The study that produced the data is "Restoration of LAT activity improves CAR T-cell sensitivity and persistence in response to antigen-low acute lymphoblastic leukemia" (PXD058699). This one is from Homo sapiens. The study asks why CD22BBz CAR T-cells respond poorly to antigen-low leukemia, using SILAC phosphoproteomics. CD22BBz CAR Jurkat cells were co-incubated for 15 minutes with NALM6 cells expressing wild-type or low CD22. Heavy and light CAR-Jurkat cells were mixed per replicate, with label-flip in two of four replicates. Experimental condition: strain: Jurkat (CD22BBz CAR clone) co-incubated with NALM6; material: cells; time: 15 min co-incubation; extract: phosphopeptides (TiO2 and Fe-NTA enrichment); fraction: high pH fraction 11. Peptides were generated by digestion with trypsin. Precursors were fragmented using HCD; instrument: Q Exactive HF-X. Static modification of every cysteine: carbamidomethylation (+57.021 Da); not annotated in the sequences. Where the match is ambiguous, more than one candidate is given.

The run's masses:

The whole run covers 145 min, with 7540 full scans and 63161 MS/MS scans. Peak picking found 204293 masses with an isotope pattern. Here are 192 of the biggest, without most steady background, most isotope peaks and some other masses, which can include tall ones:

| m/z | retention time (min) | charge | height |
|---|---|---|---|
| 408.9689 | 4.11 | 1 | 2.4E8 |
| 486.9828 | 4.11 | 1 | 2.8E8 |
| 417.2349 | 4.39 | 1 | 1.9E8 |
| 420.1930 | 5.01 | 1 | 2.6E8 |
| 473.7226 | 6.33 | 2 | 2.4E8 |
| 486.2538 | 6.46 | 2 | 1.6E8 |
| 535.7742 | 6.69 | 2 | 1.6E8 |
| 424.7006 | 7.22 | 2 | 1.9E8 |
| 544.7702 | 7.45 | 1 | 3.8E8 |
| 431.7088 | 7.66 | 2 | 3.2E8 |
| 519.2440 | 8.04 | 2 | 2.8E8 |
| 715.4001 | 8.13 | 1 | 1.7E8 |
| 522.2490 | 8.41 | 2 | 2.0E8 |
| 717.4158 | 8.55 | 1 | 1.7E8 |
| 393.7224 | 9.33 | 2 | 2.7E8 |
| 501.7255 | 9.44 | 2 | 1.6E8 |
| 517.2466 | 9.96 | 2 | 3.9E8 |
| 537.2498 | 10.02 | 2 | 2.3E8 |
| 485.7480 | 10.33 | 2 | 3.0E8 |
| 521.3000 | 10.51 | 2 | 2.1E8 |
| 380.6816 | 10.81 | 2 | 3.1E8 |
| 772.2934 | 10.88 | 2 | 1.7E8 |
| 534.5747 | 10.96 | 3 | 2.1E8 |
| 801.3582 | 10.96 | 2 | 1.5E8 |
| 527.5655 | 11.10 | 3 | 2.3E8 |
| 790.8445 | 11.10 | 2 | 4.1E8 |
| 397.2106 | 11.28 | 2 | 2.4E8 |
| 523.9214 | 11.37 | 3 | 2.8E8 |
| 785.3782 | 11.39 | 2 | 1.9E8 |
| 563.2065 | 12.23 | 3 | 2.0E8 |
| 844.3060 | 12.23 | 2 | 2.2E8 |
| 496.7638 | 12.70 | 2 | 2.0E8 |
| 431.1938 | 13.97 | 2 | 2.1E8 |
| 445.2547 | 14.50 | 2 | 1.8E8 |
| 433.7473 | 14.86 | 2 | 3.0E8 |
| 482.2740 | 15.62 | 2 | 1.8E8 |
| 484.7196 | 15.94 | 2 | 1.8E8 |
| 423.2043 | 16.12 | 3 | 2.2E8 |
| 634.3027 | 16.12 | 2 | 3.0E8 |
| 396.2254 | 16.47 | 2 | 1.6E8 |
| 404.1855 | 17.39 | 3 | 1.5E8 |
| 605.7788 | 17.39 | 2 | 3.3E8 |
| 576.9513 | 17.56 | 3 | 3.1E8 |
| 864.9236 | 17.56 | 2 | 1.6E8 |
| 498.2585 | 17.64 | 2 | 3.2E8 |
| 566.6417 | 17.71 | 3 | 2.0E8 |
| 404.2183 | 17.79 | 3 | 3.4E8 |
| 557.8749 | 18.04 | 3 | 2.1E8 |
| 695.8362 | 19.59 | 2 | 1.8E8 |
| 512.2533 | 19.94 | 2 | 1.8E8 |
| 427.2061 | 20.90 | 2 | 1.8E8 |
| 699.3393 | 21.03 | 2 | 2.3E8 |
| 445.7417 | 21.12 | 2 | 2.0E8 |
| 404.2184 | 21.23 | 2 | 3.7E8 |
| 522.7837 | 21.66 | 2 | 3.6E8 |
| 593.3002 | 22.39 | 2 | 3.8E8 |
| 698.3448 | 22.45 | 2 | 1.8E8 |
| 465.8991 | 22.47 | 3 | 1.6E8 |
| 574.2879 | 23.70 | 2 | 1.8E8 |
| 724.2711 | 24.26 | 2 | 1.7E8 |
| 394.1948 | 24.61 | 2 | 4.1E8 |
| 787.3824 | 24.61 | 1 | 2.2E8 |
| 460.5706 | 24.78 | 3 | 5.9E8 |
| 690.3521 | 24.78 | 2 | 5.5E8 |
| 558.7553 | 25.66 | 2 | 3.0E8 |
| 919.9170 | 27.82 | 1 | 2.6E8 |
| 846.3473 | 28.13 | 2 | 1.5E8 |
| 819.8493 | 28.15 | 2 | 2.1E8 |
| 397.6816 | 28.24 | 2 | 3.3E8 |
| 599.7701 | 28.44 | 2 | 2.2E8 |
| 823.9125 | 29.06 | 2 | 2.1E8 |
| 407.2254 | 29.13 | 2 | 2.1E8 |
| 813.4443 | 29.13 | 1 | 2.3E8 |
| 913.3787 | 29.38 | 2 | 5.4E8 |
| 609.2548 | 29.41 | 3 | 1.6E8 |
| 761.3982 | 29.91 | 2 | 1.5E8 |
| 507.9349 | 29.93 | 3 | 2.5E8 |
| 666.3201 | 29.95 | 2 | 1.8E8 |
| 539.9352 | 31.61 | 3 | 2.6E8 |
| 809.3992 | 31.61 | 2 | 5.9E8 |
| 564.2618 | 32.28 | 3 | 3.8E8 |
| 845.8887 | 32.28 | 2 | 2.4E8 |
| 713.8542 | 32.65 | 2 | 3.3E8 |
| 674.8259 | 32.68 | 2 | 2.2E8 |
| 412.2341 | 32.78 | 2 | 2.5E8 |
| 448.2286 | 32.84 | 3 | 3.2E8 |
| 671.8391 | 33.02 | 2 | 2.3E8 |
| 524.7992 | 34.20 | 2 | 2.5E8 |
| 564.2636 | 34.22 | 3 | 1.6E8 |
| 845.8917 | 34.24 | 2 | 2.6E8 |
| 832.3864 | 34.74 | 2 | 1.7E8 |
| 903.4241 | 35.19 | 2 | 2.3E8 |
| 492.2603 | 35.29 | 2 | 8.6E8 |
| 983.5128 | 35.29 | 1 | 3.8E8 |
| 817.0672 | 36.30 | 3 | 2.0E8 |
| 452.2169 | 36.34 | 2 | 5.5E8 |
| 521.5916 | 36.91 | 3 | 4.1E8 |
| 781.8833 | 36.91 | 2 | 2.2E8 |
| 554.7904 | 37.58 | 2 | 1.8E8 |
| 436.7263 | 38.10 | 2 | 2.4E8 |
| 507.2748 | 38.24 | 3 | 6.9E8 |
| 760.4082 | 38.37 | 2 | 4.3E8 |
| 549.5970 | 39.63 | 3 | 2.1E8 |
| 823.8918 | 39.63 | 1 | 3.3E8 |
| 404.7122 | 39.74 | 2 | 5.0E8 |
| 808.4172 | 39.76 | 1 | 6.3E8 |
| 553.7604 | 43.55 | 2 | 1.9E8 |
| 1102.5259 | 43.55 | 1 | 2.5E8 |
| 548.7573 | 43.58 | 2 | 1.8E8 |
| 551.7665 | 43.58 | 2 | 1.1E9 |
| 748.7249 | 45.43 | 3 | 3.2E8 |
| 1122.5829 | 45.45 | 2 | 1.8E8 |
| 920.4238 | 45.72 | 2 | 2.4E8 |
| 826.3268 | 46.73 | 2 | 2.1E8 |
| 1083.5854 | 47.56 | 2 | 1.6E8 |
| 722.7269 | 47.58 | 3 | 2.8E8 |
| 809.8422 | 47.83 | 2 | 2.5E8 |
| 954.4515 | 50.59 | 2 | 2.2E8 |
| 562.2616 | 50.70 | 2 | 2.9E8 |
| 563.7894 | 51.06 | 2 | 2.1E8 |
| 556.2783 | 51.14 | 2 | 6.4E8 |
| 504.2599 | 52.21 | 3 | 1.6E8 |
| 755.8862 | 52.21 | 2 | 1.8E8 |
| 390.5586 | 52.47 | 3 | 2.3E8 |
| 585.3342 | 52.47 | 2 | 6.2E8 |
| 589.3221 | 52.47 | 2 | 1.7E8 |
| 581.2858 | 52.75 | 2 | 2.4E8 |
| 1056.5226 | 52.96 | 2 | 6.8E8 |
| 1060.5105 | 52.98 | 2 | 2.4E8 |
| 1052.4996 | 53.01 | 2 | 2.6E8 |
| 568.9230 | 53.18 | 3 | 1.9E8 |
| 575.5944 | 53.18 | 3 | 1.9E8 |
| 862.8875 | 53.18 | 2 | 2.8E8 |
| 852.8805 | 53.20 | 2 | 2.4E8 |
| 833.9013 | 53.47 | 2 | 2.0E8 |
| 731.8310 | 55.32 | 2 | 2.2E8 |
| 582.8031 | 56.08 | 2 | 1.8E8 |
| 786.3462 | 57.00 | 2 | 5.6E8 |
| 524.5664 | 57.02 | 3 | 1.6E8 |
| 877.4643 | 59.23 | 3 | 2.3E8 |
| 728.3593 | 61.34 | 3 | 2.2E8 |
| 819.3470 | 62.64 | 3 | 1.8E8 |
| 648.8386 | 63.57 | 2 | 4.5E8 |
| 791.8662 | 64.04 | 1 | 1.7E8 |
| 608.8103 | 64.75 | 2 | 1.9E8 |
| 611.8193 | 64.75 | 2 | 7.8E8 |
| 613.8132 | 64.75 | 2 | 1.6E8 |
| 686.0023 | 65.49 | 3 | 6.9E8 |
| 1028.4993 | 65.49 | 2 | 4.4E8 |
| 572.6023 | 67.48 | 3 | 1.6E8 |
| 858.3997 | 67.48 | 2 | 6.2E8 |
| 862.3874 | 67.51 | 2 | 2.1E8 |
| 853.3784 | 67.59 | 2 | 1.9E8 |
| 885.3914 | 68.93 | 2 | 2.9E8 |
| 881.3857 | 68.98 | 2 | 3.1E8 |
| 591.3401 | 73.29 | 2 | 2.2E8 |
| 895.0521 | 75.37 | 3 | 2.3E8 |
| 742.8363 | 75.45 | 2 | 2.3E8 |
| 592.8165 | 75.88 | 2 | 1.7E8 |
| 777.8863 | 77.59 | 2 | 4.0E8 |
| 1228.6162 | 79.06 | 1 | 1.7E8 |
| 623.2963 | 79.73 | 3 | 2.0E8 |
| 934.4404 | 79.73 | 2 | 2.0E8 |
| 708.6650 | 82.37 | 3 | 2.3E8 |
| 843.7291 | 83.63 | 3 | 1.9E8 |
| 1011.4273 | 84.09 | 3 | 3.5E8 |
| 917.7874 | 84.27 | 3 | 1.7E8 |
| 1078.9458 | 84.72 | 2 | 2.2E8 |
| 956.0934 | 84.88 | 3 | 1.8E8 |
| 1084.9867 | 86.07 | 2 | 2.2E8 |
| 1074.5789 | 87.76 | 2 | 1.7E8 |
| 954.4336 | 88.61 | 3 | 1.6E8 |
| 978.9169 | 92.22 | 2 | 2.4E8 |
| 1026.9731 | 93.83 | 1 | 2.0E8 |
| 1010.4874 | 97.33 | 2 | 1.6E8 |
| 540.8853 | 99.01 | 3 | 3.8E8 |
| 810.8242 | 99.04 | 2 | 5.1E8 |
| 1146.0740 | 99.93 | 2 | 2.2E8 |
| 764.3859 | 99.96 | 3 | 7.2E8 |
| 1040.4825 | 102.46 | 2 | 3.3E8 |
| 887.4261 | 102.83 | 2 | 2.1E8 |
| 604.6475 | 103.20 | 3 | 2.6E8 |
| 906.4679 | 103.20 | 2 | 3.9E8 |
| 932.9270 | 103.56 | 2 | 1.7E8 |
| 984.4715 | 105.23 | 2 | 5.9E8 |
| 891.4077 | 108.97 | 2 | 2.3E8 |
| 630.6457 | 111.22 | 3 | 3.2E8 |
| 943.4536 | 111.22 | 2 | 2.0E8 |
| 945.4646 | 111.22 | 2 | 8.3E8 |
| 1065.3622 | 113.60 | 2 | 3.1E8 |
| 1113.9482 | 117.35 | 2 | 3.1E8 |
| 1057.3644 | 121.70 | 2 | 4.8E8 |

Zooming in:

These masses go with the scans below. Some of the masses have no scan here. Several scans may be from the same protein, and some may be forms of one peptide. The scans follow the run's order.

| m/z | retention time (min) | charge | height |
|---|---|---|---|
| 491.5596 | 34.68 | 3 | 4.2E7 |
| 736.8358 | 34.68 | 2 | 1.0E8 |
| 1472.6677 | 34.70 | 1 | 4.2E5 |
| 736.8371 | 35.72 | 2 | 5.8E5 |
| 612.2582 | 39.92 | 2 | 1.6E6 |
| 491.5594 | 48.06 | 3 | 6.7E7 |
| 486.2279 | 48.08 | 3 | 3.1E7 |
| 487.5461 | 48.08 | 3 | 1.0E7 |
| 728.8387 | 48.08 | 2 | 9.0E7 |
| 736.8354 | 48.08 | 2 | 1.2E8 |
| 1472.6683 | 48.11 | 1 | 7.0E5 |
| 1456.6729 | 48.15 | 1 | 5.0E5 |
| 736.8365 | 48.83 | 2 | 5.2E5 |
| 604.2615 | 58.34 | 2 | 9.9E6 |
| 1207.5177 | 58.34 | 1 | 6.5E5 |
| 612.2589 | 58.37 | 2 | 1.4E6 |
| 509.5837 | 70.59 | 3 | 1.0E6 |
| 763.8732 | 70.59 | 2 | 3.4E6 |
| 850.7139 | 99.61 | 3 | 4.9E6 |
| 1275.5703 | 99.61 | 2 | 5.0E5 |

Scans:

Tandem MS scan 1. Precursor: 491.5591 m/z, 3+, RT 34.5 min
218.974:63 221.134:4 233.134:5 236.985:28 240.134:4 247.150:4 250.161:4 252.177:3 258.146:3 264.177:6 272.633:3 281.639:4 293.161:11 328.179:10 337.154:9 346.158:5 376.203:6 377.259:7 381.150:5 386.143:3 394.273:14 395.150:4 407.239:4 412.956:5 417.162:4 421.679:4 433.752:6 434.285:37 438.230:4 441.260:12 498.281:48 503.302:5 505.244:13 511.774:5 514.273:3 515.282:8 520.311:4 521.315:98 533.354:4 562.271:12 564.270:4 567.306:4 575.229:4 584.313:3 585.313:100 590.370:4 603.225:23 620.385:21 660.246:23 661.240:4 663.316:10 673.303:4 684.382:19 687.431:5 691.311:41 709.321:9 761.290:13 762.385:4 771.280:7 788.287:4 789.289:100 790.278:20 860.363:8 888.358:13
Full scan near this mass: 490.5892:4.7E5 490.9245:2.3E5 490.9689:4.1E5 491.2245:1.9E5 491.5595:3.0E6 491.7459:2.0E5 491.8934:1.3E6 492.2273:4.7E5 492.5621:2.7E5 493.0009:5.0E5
Top candidate: SR[+6.0201]S[+79.9663]GEGEVSGLM[+15.9949]R[+6.0201] (confidence 98%)
Fragment ions: 221.13 -> y3^2; 233.13 -> b2-NH3; 240.13 -> internal SGL-H2O; 250.16 -> b2; 258.15 -> internal SGL; 264.18 -> y2-CH4SO; 281.64 -> b6-H3PO4^2; 293.16 -> y5^2; 328.18 -> y2; 346.16 -> b7-H3PO4^2; 376.20 -> b4-H3PO4; 377.26 -> y3-CH4SO; 386.14 -> b7-H2O^2; 395.15 -> b7^2; 417.16 -> b3; 434.29 -> y4-CH4SO; 441.26 -> y3; 498.28 -> y4; 505.24 -> b5-H3PO4; 521.32 -> y5-CH4SO; 562.27 -> b6-H3PO4; 567.31 -> y5-H2O; 575.23 -> a5; 585.31 -> y5; 603.23 -> b5; 620.39 -> y6-CH4SO; 660.25 -> b6; 684.38 -> y6; 691.31 -> b7-H3PO4; 761.29 -> a7; 771.28 -> b7-H2O; 789.29 -> b7; 860.36 -> a8; 888.36 -> b8

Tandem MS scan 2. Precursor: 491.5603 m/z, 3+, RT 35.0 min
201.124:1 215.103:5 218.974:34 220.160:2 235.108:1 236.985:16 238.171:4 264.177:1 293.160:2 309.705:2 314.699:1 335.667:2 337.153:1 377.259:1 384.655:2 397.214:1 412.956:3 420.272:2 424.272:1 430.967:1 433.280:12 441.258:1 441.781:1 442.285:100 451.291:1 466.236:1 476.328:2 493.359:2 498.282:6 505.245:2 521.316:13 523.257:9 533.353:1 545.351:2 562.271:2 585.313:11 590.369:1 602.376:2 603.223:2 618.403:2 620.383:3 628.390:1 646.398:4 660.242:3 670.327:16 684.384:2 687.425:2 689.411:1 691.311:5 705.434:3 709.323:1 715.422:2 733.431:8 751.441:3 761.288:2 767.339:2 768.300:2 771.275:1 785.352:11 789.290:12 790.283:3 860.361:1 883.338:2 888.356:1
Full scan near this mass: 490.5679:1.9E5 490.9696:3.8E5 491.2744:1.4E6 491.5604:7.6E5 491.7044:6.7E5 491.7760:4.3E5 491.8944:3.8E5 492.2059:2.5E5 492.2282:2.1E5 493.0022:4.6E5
Same precursor as scan 1 and at about the same time. Shared peaks include scan 1's b6, b7, b8, y3, y4, y5, y5^2 and y6.
Top candidate: SR[+6.0201]S[+79.9663]GEGEVSGLM[+15.9949]R[+6.0201] (confidence 50%); S[+79.9663]R[+6.0201]SGEGEVSGLM[+15.9949]R[+6.0201] (confidence 35%)
Fragment ions (top candidate): 264.18 -> y2-CH4SO; 293.16 -> y5^2; 377.26 -> y3-CH4SO; 441.26 -> y3; 498.28 -> y4; 505.25 -> b5-H3PO4; 521.32 -> y5-CH4SO; 562.27 -> b6-H3PO4; 585.31 -> y5; 603.22 -> b5; 620.38 -> y6-CH4SO; 660.24 -> b6; 684.38 -> y6; 691.31 -> b7-H3PO4; 761.29 -> a7; 771.28 -> b7-H2O; 789.29 -> b7; 860.36 -> a8; 888.36 -> b8

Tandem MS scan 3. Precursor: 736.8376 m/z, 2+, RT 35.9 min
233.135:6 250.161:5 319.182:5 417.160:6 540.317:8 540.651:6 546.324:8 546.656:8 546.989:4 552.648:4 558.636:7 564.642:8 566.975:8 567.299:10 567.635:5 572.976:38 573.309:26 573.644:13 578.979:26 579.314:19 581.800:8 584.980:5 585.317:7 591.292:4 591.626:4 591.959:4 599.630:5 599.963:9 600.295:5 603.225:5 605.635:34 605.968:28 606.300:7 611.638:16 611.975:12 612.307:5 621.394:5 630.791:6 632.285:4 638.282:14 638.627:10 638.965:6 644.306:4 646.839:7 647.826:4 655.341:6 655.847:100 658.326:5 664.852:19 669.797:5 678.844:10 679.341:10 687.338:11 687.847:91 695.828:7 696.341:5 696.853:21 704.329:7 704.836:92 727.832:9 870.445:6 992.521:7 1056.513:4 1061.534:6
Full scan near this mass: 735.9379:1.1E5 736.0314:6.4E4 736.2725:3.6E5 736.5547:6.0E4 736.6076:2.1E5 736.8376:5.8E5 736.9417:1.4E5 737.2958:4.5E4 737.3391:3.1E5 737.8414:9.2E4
Top candidate: SR[+6.0201]S[+79.9663]GEGEVSGLM[+15.9949]R[+6.0201] (confidence 35%); something unlisted (confidence 65%)
Fragment ions: 233.14 -> b2-NH3; 250.16 -> b2; 319.18 -> b3-H3PO4; 417.16 -> b3; 567.30 -> y5-H2O; 585.32 -> y5; 603.23 -> b5; 687.85 -> precursor-H3PO4^2; 704.84 -> precursor-CH4SO^2; 727.83 -> precursor-H2O^2; 870.45 -> y8; 1056.51 -> y10

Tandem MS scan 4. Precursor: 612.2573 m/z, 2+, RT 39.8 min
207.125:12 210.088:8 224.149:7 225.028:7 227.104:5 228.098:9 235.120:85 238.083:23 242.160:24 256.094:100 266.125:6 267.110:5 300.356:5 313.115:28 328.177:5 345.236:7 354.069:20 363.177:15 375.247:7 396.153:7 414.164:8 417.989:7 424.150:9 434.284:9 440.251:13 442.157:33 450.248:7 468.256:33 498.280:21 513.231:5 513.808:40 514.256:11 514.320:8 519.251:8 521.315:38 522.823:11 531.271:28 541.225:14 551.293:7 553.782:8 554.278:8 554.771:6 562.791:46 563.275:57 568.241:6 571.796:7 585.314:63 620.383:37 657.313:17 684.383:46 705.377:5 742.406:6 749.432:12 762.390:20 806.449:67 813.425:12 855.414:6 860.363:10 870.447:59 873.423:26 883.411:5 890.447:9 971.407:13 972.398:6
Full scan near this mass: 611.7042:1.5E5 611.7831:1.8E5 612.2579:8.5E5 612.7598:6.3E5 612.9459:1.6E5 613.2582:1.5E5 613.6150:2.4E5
Compared with scan 1, this peptide measures about 249.16 Da lighter. The peaks in common include that scan's y2, y4, y5 and y6. Moved by the same mass: that scan's b5 to 354.07 (b3 here).
Top candidate: S[+79.9663]GEGEVSGLM[+15.9949]R[+6.0201] (confidence 99%)
Fragment ions: 225.03 -> b2; 256.09 -> b3-H3PO4; 313.12 -> b4-H3PO4; 328.18 -> y2; 354.07 -> b3; 434.28 -> y4-CH4SO; 442.16 -> b5-H3PO4; 498.28 -> y4; 521.32 -> y5-CH4SO; 541.23 -> b6-H3PO4; 563.28 -> precursor-H3PO4^2; 585.31 -> y5; 620.38 -> y6-CH4SO; 684.38 -> y6; 749.43 -> y7-CH4SO; 806.45 -> y8-CH4SO; 813.43 -> y7; 870.45 -> y8

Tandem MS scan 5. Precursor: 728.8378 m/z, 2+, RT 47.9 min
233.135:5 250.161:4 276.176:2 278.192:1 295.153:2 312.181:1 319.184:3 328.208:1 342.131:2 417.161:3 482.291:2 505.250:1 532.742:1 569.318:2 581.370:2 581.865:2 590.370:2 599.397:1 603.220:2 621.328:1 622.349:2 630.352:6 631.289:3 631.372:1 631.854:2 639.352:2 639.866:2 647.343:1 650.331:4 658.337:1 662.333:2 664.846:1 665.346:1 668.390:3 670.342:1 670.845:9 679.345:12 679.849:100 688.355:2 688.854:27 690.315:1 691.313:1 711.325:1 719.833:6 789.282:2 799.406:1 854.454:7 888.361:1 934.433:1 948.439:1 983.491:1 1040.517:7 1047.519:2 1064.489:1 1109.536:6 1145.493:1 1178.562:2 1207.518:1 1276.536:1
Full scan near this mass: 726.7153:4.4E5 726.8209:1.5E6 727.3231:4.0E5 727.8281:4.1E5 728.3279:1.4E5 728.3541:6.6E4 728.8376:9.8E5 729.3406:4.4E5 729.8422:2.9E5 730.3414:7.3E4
Relative to scan 1, this peptide measures about 15.99 Da lighter. Recurring here: scan 1's b2, b3, b5, b7 and b8. Shifted by that mass: scan 1's y2 to 312.18, y4 to 482.29, y5 to 569.32, y6 to 668.39.
Top candidate: SR[+6.0201]S[+79.9663]GEGEVSGLMR[+6.0201] (confidence 99%)
Fragment ions: 233.14 -> b2-NH3; 250.16 -> b2; 295.15 -> y2-NH3; 312.18 -> y2; 319.18 -> b3-H3PO4; 417.16 -> b3; 482.29 -> y4; 505.25 -> b5-H3PO4; 569.32 -> y5; 603.22 -> b5; 668.39 -> y6; 679.85 -> precursor-H3PO4^2; 691.31 -> b7-H3PO4; 719.83 -> precursor-H2O^2; 789.28 -> b7; 854.45 -> y8; 888.36 -> b8; 934.43 -> b10-H3PO4; 983.49 -> y9; 1040.52 -> y10; 1047.52 -> b11-H3PO4; 1109.54 -> y11-H3PO4; 1145.49 -> b11; 1178.56 -> b12-H3PO4; 1207.52 -> y11; 1276.54 -> b12

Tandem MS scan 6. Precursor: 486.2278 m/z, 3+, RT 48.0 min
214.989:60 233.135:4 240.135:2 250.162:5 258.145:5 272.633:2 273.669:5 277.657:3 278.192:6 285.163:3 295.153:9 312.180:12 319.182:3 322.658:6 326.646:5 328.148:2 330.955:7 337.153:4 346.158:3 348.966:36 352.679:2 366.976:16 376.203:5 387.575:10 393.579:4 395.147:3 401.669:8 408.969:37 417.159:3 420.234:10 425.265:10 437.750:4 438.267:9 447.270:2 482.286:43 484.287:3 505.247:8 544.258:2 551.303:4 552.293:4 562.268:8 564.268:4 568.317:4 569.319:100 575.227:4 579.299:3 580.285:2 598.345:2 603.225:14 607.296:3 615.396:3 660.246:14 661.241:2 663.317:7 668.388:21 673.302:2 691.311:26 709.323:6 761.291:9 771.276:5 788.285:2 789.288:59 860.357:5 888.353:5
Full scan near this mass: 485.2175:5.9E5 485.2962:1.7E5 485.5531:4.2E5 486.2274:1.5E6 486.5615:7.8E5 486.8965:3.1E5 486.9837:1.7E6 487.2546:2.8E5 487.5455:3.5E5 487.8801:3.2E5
The same neutral mass as scan 5, in a different charge state and at about the same time. Shared peaks include scan 5's b3, b5, b7, b8, y2, y4, y5 and y6.
Top candidate: SR[+6.0201]S[+79.9663]GEGEVSGLMR[+6.0201] (confidence 98%)
Fragment ions: 233.14 -> b2-NH3; 240.14 -> internal SGL-H2O; 250.16 -> b2; 258.15 -> internal SGL; 285.16 -> y5^2; 295.15 -> y2-NH3; 312.18 -> y2; 319.18 -> b3-H3PO4; 346.16 -> b7-H3PO4^2; 376.20 -> b4-H3PO4; 395.15 -> b7^2; 417.16 -> b3; 425.27 -> y3; 482.29 -> y4; 505.25 -> b5-H3PO4; 551.30 -> y5-H2O; 552.29 -> y5-NH3; 562.27 -> b6-H3PO4; 569.32 -> y5; 575.23 -> a5; 603.23 -> b5; 660.25 -> b6; 668.39 -> y6; 691.31 -> b7-H3PO4; 761.29 -> a7; 771.28 -> b7-H2O; 789.29 -> b7; 860.36 -> a8; 888.35 -> b8

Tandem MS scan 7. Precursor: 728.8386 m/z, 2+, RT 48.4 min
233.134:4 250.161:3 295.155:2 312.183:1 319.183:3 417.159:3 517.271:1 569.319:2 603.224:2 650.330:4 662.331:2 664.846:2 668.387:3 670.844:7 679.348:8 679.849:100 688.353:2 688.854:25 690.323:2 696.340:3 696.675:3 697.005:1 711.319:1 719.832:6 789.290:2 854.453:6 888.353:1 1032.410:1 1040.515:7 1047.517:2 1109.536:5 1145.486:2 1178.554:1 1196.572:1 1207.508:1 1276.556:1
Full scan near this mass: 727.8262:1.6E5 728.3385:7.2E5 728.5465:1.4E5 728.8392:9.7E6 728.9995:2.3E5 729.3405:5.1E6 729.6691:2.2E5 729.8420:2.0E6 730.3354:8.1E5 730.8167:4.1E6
The same neutral mass as scan 6, at another charge and at about the same time. Shared peaks include scan 6's b2, b3, b5, b7, b8, y2, y5 and y6.
Top candidate: SR[+6.0201]S[+79.9663]GEGEVSGLMR[+6.0201] (confidence 99%)
Fragment ions: 233.13 -> b2-NH3; 250.16 -> b2; 295.16 -> y2-NH3; 312.18 -> y2; 319.18 -> b3-H3PO4; 417.16 -> b3; 569.32 -> y5; 603.22 -> b5; 668.39 -> y6; 679.85 -> precursor-H3PO4^2; 719.83 -> precursor-H2O^2; 789.29 -> b7; 854.45 -> y8; 888.35 -> b8; 1032.41 -> b10; 1040.52 -> y10; 1047.52 -> b11-H3PO4; 1109.54 -> y11-H3PO4; 1145.49 -> b11; 1178.55 -> b12-H3PO4; 1207.51 -> y11

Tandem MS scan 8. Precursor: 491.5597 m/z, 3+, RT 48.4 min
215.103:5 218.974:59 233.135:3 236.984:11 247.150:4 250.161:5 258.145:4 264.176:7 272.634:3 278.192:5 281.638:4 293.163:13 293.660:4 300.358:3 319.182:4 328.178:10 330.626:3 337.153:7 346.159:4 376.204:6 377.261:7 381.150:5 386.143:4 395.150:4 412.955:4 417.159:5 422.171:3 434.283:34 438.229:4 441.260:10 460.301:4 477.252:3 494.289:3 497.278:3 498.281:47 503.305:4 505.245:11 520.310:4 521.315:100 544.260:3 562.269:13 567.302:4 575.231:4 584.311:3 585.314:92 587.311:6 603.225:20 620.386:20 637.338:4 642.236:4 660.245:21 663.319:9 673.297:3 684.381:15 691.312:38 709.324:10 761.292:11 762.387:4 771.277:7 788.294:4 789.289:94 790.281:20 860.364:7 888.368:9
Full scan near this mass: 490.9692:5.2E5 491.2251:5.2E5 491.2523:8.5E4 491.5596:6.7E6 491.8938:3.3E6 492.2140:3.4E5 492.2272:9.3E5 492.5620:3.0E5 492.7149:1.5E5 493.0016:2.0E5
Same precursor as scan 1, but 14 min later. Shared peaks include scan 1's b7^2, b8, y2, y3, y4, y5, y5^2 and y6.
Top candidate: SR[+6.0201]S[+79.9663]GEGEVSGLM[+15.9949]R[+6.0201] (confidence 98%)
Fragment ions: 233.14 -> b2-NH3; 250.16 -> b2; 258.15 -> internal SGL; 264.18 -> y2-CH4SO; 281.64 -> b6-H3PO4^2; 293.16 -> y5^2; 319.18 -> b3-H3PO4; 328.18 -> y2; 330.63 -> b6^2; 346.16 -> b7-H3PO4^2; 376.20 -> b4-H3PO4; 377.26 -> y3-CH4SO; 386.14 -> b7-H2O^2; 395.15 -> b7^2; 417.16 -> b3; 434.28 -> y4-CH4SO; 441.26 -> y3; 498.28 -> y4; 505.25 -> b5-H3PO4; 521.32 -> y5-CH4SO; 562.27 -> b6-H3PO4; 567.30 -> y5-H2O; 575.23 -> a5; 585.31 -> y5; 603.23 -> b5; 620.39 -> y6-CH4SO; 642.24 -> b6-H2O; 660.25 -> b6; 684.38 -> y6; 691.31 -> b7-H3PO4; 761.29 -> a7; 771.28 -> b7-H2O; 789.29 -> b7; 860.36 -> a8; 888.37 -> b8

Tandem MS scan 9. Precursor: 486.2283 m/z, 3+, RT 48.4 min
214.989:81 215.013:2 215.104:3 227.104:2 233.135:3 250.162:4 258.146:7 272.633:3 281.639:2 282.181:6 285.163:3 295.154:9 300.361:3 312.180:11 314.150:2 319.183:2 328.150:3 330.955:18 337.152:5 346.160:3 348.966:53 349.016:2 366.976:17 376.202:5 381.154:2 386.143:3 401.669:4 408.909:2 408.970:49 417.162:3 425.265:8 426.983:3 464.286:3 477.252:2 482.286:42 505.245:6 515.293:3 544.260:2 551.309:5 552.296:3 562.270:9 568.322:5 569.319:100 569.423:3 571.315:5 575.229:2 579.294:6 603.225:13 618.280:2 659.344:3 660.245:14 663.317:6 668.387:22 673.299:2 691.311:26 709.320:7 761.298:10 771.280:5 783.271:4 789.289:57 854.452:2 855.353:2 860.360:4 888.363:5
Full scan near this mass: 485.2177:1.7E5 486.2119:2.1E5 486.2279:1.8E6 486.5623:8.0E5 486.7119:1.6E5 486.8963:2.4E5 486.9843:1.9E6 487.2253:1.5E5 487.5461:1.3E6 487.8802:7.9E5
The same neutral mass as scan 7, at another charge and at about the same time. The peaks in common include scan 7's b3, b5, b7, b8, y2, y5, y6 and y8.
Top candidate: SR[+6.0201]S[+79.9663]GEGEVSGLMR[+6.0201] (confidence 98%)
Fragment ions: 233.14 -> b2-NH3; 250.16 -> b2; 258.15 -> internal SGL; 281.64 -> b6-H3PO4^2; 285.16 -> y5^2; 295.15 -> y2-NH3; 312.18 -> y2; 319.18 -> b3-H3PO4; 346.16 -> b7-H3PO4^2; 376.20 -> b4-H3PO4; 386.14 -> b7-H2O^2; 417.16 -> b3; 425.27 -> y3; 482.29 -> y4; 505.25 -> b5-H3PO4; 551.31 -> y5-H2O; 552.30 -> y5-NH3; 562.27 -> b6-H3PO4; 569.32 -> y5; 575.23 -> a5; 603.23 -> b5; 660.25 -> b6; 668.39 -> y6; 691.31 -> b7-H3PO4; 761.30 -> a7; 771.28 -> b7-H2O; 789.29 -> b7; 854.45 -> y8; 860.36 -> a8; 888.36 -> b8

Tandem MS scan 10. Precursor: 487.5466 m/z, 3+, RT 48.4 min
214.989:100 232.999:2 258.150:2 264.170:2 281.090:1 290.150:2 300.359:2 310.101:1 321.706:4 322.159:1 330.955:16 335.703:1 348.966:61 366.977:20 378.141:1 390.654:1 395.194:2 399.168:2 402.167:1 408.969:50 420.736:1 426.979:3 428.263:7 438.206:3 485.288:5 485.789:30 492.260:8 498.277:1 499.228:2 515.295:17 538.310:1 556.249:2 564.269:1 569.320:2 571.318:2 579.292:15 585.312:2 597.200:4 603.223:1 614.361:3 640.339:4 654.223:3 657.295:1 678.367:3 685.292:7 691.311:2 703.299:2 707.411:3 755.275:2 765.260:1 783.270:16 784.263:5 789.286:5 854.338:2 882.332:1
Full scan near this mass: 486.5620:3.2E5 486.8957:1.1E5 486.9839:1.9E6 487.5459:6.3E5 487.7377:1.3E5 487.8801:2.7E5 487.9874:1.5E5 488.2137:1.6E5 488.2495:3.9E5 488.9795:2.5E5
Top candidate: SRS[+79.9663]GEGEVSGLM[+15.9949]R (confidence 55%); S[+79.9663]RSGEGEVSGLM[+15.9949]R (confidence 40%)
Fragment ions (top candidate): 258.15 -> y5-CH4SO^2; 290.15 -> y5^2; 322.16 -> y2; 395.19 -> y7-H2O^2; 428.26 -> y4-CH4SO; 492.26 -> y4; 499.23 -> b5-H3PO4; 515.30 -> y5-CH4SO; 556.25 -> b6-H3PO4; 579.29 -> y5; 597.20 -> b5; 614.36 -> y6-CH4SO; 654.22 -> b6; 678.37 -> y6; 685.29 -> b7-H3PO4; 755.28 -> a7; 765.26 -> b7-H2O; 783.27 -> b7; 854.34 -> a8; 882.33 -> b8

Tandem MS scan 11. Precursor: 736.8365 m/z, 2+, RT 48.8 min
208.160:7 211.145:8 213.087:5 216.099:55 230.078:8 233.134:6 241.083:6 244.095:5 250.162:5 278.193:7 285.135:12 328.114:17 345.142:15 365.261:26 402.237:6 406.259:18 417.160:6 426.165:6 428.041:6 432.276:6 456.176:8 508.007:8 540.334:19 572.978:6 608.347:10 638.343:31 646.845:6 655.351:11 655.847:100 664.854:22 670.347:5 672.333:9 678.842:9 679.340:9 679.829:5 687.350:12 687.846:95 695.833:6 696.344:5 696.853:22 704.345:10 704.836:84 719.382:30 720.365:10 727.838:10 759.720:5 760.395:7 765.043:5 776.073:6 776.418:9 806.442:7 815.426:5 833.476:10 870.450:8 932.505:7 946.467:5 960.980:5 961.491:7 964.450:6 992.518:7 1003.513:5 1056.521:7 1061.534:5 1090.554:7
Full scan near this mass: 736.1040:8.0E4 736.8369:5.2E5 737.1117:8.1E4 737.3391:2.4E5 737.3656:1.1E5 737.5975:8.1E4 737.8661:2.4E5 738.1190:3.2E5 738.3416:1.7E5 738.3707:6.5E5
Top candidate: no confident match

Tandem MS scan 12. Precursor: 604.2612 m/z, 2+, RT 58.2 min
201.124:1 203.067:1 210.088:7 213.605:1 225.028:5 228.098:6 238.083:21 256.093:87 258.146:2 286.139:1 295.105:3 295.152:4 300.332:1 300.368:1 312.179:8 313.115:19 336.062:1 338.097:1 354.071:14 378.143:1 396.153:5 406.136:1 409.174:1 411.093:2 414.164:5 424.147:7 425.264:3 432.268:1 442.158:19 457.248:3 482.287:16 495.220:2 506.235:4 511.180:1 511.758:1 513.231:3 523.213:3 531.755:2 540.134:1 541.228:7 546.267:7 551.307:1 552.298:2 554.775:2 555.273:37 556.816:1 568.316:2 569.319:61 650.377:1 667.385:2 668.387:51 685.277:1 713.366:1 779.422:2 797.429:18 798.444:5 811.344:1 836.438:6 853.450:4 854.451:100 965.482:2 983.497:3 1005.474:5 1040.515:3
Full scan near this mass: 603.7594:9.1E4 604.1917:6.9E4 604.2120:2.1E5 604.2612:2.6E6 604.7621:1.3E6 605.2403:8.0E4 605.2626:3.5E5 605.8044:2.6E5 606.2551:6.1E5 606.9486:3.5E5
Against scan 4, this peptide measures about 15.99 Da lighter. The peaks in common include that scan's b2 and b3. Moved by the same mass: scan 4's y2 to 312.18, y4 to 482.29, y5 to 569.32, y6 to 668.39, y7 to 797.43.
Top candidate: S[+79.9663]GEGEVSGLMR[+6.0201] (confidence 99%)
Fragment ions: 225.03 -> b2; 256.09 -> b3-H3PO4; 258.15 -> internal SGL; 286.14 -> internal GEV; 295.15 -> y2-NH3; 312.18 -> y2; 313.12 -> b4-H3PO4; 336.06 -> b3-H2O; 354.07 -> b3; 411.09 -> b4; 425.26 -> y3; 442.16 -> b5-H3PO4; 482.29 -> y4; 511.76 -> y10-H2O^2; 540.13 -> b5; 541.23 -> b6-H3PO4; 551.31 -> y5-H2O; 552.30 -> y5-NH3; 555.27 -> precursor-H3PO4^2; 569.32 -> y5; 650.38 -> y6-H2O; 668.39 -> y6; 685.28 -> b8-H3PO4; 779.42 -> y7-H2O; 797.43 -> y7; 836.44 -> y8-H2O; 854.45 -> y8; 965.48 -> y9-H2O; 983.50 -> y9; 1040.52 -> y10

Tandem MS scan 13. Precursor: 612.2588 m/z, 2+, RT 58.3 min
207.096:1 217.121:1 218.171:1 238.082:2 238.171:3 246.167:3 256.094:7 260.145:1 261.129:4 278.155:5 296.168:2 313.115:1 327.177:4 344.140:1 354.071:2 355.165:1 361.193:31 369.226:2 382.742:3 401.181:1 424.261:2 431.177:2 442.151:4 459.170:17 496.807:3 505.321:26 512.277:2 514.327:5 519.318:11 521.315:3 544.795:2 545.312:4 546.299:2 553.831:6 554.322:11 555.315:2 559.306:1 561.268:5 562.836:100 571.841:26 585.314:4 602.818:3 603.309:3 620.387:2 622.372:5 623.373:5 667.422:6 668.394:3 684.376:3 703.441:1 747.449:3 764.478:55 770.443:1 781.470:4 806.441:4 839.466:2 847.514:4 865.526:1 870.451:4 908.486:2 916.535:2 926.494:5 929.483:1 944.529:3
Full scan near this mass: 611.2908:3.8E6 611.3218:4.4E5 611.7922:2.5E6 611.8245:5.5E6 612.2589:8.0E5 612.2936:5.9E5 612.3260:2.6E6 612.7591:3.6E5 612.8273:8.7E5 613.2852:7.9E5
Same precursor as scan 4, but 19 min later. Shared peaks include scan 4's b3, y5, y6 and y8.
Top candidate: S[+79.9663]GEGEVSGLM[+15.9949]R[+6.0201] (confidence 60%); something unlisted (confidence 40%)
Fragment ions: 256.09 -> b3-H3PO4; 313.12 -> b4-H3PO4; 354.07 -> b3; 442.15 -> b5-H3PO4; 521.32 -> y5-CH4SO; 585.31 -> y5; 684.38 -> y6; 806.44 -> y8-CH4SO; 870.45 -> y8

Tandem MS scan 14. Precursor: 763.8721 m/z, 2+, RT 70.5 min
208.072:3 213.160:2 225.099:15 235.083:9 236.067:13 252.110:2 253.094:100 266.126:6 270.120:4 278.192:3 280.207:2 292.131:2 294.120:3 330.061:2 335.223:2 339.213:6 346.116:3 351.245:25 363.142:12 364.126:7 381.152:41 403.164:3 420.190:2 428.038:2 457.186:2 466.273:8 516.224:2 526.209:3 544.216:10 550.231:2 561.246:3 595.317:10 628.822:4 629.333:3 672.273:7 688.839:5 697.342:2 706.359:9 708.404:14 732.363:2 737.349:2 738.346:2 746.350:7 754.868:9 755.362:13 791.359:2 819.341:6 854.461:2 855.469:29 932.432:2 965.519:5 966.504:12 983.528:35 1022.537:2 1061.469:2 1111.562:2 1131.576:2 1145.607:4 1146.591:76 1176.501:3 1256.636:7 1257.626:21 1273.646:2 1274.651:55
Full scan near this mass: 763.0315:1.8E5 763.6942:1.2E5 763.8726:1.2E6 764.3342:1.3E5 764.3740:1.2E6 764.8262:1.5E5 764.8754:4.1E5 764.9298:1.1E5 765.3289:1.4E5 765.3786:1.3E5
Top candidate: DHQYQFLEDAVR[+6.0201] (confidence 99%)
Fragment ions: 225.10 -> a2; 235.08 -> b2-H2O; 253.09 -> b2; 266.13 -> internal HQ; 280.21 -> y2; 292.13 -> internal QY; 351.25 -> y3; 363.14 -> b3-H2O; 364.13 -> b3-NH3; 381.15 -> b3; 420.19 -> internal QYQ; 466.27 -> y4; 516.22 -> a4; 526.21 -> b4-H2O; 544.22 -> b4; 595.32 -> y5; 628.82 -> y10-H2O^2; 672.27 -> b5; 706.36 -> y11^2; 708.40 -> y6; 754.87 -> precursor-H2O^2; 755.36 -> precursor-NH3^2; 819.34 -> b6; 855.47 -> y7; 932.43 -> b7; 965.52 -> y8-H2O; 966.50 -> y8-NH3; 983.53 -> y8; 1061.47 -> b8; 1146.59 -> y9; 1176.50 -> b9; 1256.64 -> y10-H2O; 1257.63 -> y10-NH3; 1274.65 -> y10

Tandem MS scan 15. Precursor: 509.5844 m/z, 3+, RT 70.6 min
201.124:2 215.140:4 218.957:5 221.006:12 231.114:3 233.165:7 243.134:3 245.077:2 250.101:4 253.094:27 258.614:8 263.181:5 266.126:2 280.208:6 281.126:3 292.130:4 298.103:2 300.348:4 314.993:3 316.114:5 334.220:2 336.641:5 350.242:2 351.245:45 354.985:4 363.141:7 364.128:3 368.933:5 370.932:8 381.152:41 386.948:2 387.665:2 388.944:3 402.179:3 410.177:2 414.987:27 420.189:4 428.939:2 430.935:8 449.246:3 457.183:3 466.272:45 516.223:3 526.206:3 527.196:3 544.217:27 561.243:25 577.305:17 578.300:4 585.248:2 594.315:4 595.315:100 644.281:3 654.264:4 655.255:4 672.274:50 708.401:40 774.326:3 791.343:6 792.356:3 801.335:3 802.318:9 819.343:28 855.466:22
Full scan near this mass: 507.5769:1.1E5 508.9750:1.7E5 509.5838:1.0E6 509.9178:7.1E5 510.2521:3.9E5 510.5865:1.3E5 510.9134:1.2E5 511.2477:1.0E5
Same neutral mass as scan 14, at another charge and at about the same time. The peaks in common include that scan's b5, b6, y2, y3, y4, y5, y6 and y7.
Top candidate: DHQYQFLEDAVR[+6.0201] (confidence 99%)
Fragment ions: 215.14 -> internal LE-CO; 243.13 -> internal LE; 245.08 -> internal ED; 253.09 -> b2; 263.18 -> y2-NH3; 266.13 -> internal HQ; 280.21 -> y2; 292.13 -> internal QY; 298.10 -> internal EDA-H2O; 316.11 -> internal EDA; 334.22 -> y3-NH3; 336.64 -> b5^2; 351.25 -> y3; 363.14 -> b3-H2O; 364.13 -> b3-NH3; 381.15 -> b3; 410.18 -> b6^2; 420.19 -> internal QYQ; 449.25 -> y4-NH3; 466.27 -> y4; 516.22 -> a4; 526.21 -> b4-H2O; 544.22 -> b4; 577.31 -> y5-H2O; 595.32 -> y5; 644.28 -> a5; 654.26 -> b5-H2O; 655.26 -> b5-NH3; 672.27 -> b5; 708.40 -> y6; 801.34 -> b6-H2O; 802.32 -> b6-NH3; 819.34 -> b6; 855.47 -> y7

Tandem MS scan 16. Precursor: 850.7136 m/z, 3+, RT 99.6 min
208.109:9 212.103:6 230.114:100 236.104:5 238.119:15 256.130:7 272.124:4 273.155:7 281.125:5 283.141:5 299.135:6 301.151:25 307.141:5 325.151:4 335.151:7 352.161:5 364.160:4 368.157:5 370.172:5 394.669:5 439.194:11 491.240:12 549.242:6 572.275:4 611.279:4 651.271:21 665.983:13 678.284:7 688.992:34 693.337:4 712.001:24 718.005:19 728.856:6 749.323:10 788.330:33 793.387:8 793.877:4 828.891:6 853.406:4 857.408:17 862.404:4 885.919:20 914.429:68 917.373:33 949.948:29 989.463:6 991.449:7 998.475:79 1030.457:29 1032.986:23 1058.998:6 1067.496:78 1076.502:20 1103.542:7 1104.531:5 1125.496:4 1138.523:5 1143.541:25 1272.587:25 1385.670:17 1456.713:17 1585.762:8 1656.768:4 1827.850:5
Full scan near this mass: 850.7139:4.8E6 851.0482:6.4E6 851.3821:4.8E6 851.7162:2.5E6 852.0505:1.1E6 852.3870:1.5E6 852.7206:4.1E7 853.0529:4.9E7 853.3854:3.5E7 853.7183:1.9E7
Top candidate: SAAASS[+79.9663]PAGGGAEALELLEHCGVCR (confidence 95%)
Fragment ions: 212.10 -> b3-H2O; 230.11 -> b3; 272.12 -> internal AEA; 273.16 -> a4; 283.14 -> b4-H2O; 301.15 -> b4; 335.15 -> y2; 370.17 -> b5-H2O; 394.67 -> y6^2; 491.24 -> y4; 572.28 -> y9^2; 651.27 -> y5; 693.34 -> y11^2; 728.86 -> y12^2; 788.33 -> y6; 828.89 -> y14^2; 857.41 -> y15^2; 885.92 -> y16^2; 914.43 -> y17^2; 917.37 -> y7; 949.95 -> y18^2; 989.46 -> y19-H2O^2; 998.48 -> y19^2; 1030.46 -> y8; 1032.99 -> y20-H3PO4^2; 1076.50 -> y21-H3PO4^2; 1125.50 -> y21^2; 1143.54 -> y9; 1272.59 -> y10; 1385.67 -> y11; 1456.71 -> y12; 1585.76 -> y13; 1827.85 -> y17

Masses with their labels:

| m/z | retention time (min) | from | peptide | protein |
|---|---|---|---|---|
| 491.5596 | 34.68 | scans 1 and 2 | SR[+6.0201]S[+79.9663]GEGEVSGLM[+15.9949]R[+6.0201] | TRIM28 |
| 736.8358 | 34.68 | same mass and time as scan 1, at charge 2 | SR[+6.0201]S[+79.9663]GEGEVSGLM[+15.9949]R[+6.0201] | TRIM28 |
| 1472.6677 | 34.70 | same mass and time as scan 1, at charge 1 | SR[+6.0201]S[+79.9663]GEGEVSGLM[+15.9949]R[+6.0201] | TRIM28 |
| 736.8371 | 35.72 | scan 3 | SR[+6.0201]S[+79.9663]GEGEVSGLM[+15.9949]R[+6.0201] (only a guess) | TRIM28, if the peptide is right |
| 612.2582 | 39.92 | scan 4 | S[+79.9663]GEGEVSGLM[+15.9949]R[+6.0201] | TRIM28 |
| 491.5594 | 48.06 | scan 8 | SR[+6.0201]S[+79.9663]GEGEVSGLM[+15.9949]R[+6.0201] | TRIM28 |
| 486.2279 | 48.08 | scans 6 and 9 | SR[+6.0201]S[+79.9663]GEGEVSGLMR[+6.0201] | TRIM28 |
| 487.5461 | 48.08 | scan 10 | SRS[+79.9663]GEGEVSGLM[+15.9949]R (site uncertain) | TRIM28 |
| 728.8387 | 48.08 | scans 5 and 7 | SR[+6.0201]S[+79.9663]GEGEVSGLMR[+6.0201] | TRIM28 |
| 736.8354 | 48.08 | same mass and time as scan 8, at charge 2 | SR[+6.0201]S[+79.9663]GEGEVSGLM[+15.9949]R[+6.0201] | TRIM28 |
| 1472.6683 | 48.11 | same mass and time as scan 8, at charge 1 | SR[+6.0201]S[+79.9663]GEGEVSGLM[+15.9949]R[+6.0201] | TRIM28 |
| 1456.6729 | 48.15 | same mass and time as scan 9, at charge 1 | SR[+6.0201]S[+79.9663]GEGEVSGLMR[+6.0201] | TRIM28 |
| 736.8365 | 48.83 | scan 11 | unknown | - |
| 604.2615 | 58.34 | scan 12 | S[+79.9663]GEGEVSGLMR[+6.0201] | TRIM28 |
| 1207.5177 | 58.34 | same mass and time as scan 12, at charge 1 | S[+79.9663]GEGEVSGLMR[+6.0201] | TRIM28 |
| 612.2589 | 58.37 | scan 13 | S[+79.9663]GEGEVSGLM[+15.9949]R[+6.0201] (uncertain) | TRIM28, if the peptide is right |
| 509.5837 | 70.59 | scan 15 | DHQYQFLEDAVR[+6.0201] | TRIM28 |
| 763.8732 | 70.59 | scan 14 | DHQYQFLEDAVR[+6.0201] | TRIM28 |
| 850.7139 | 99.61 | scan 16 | SAAASS[+79.9663]PAGGGAEALELLEHCGVCR | TRIM28 |
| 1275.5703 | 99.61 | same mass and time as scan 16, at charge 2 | SAAASS[+79.9663]PAGGGAEALELLEHCGVCR | TRIM28 |

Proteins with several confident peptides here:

- Scans 1, 2, 4, 5, 6, 7, 8, 9, 10, 12, 14, 15 and 16: 4 peptides of Transcription intermediary factor 1-beta (TRIM28, Q13263). These scans cover residues 45-69, 239-250 and 471-483 of its 835 residues. Scans 3 and 13 may belong here too.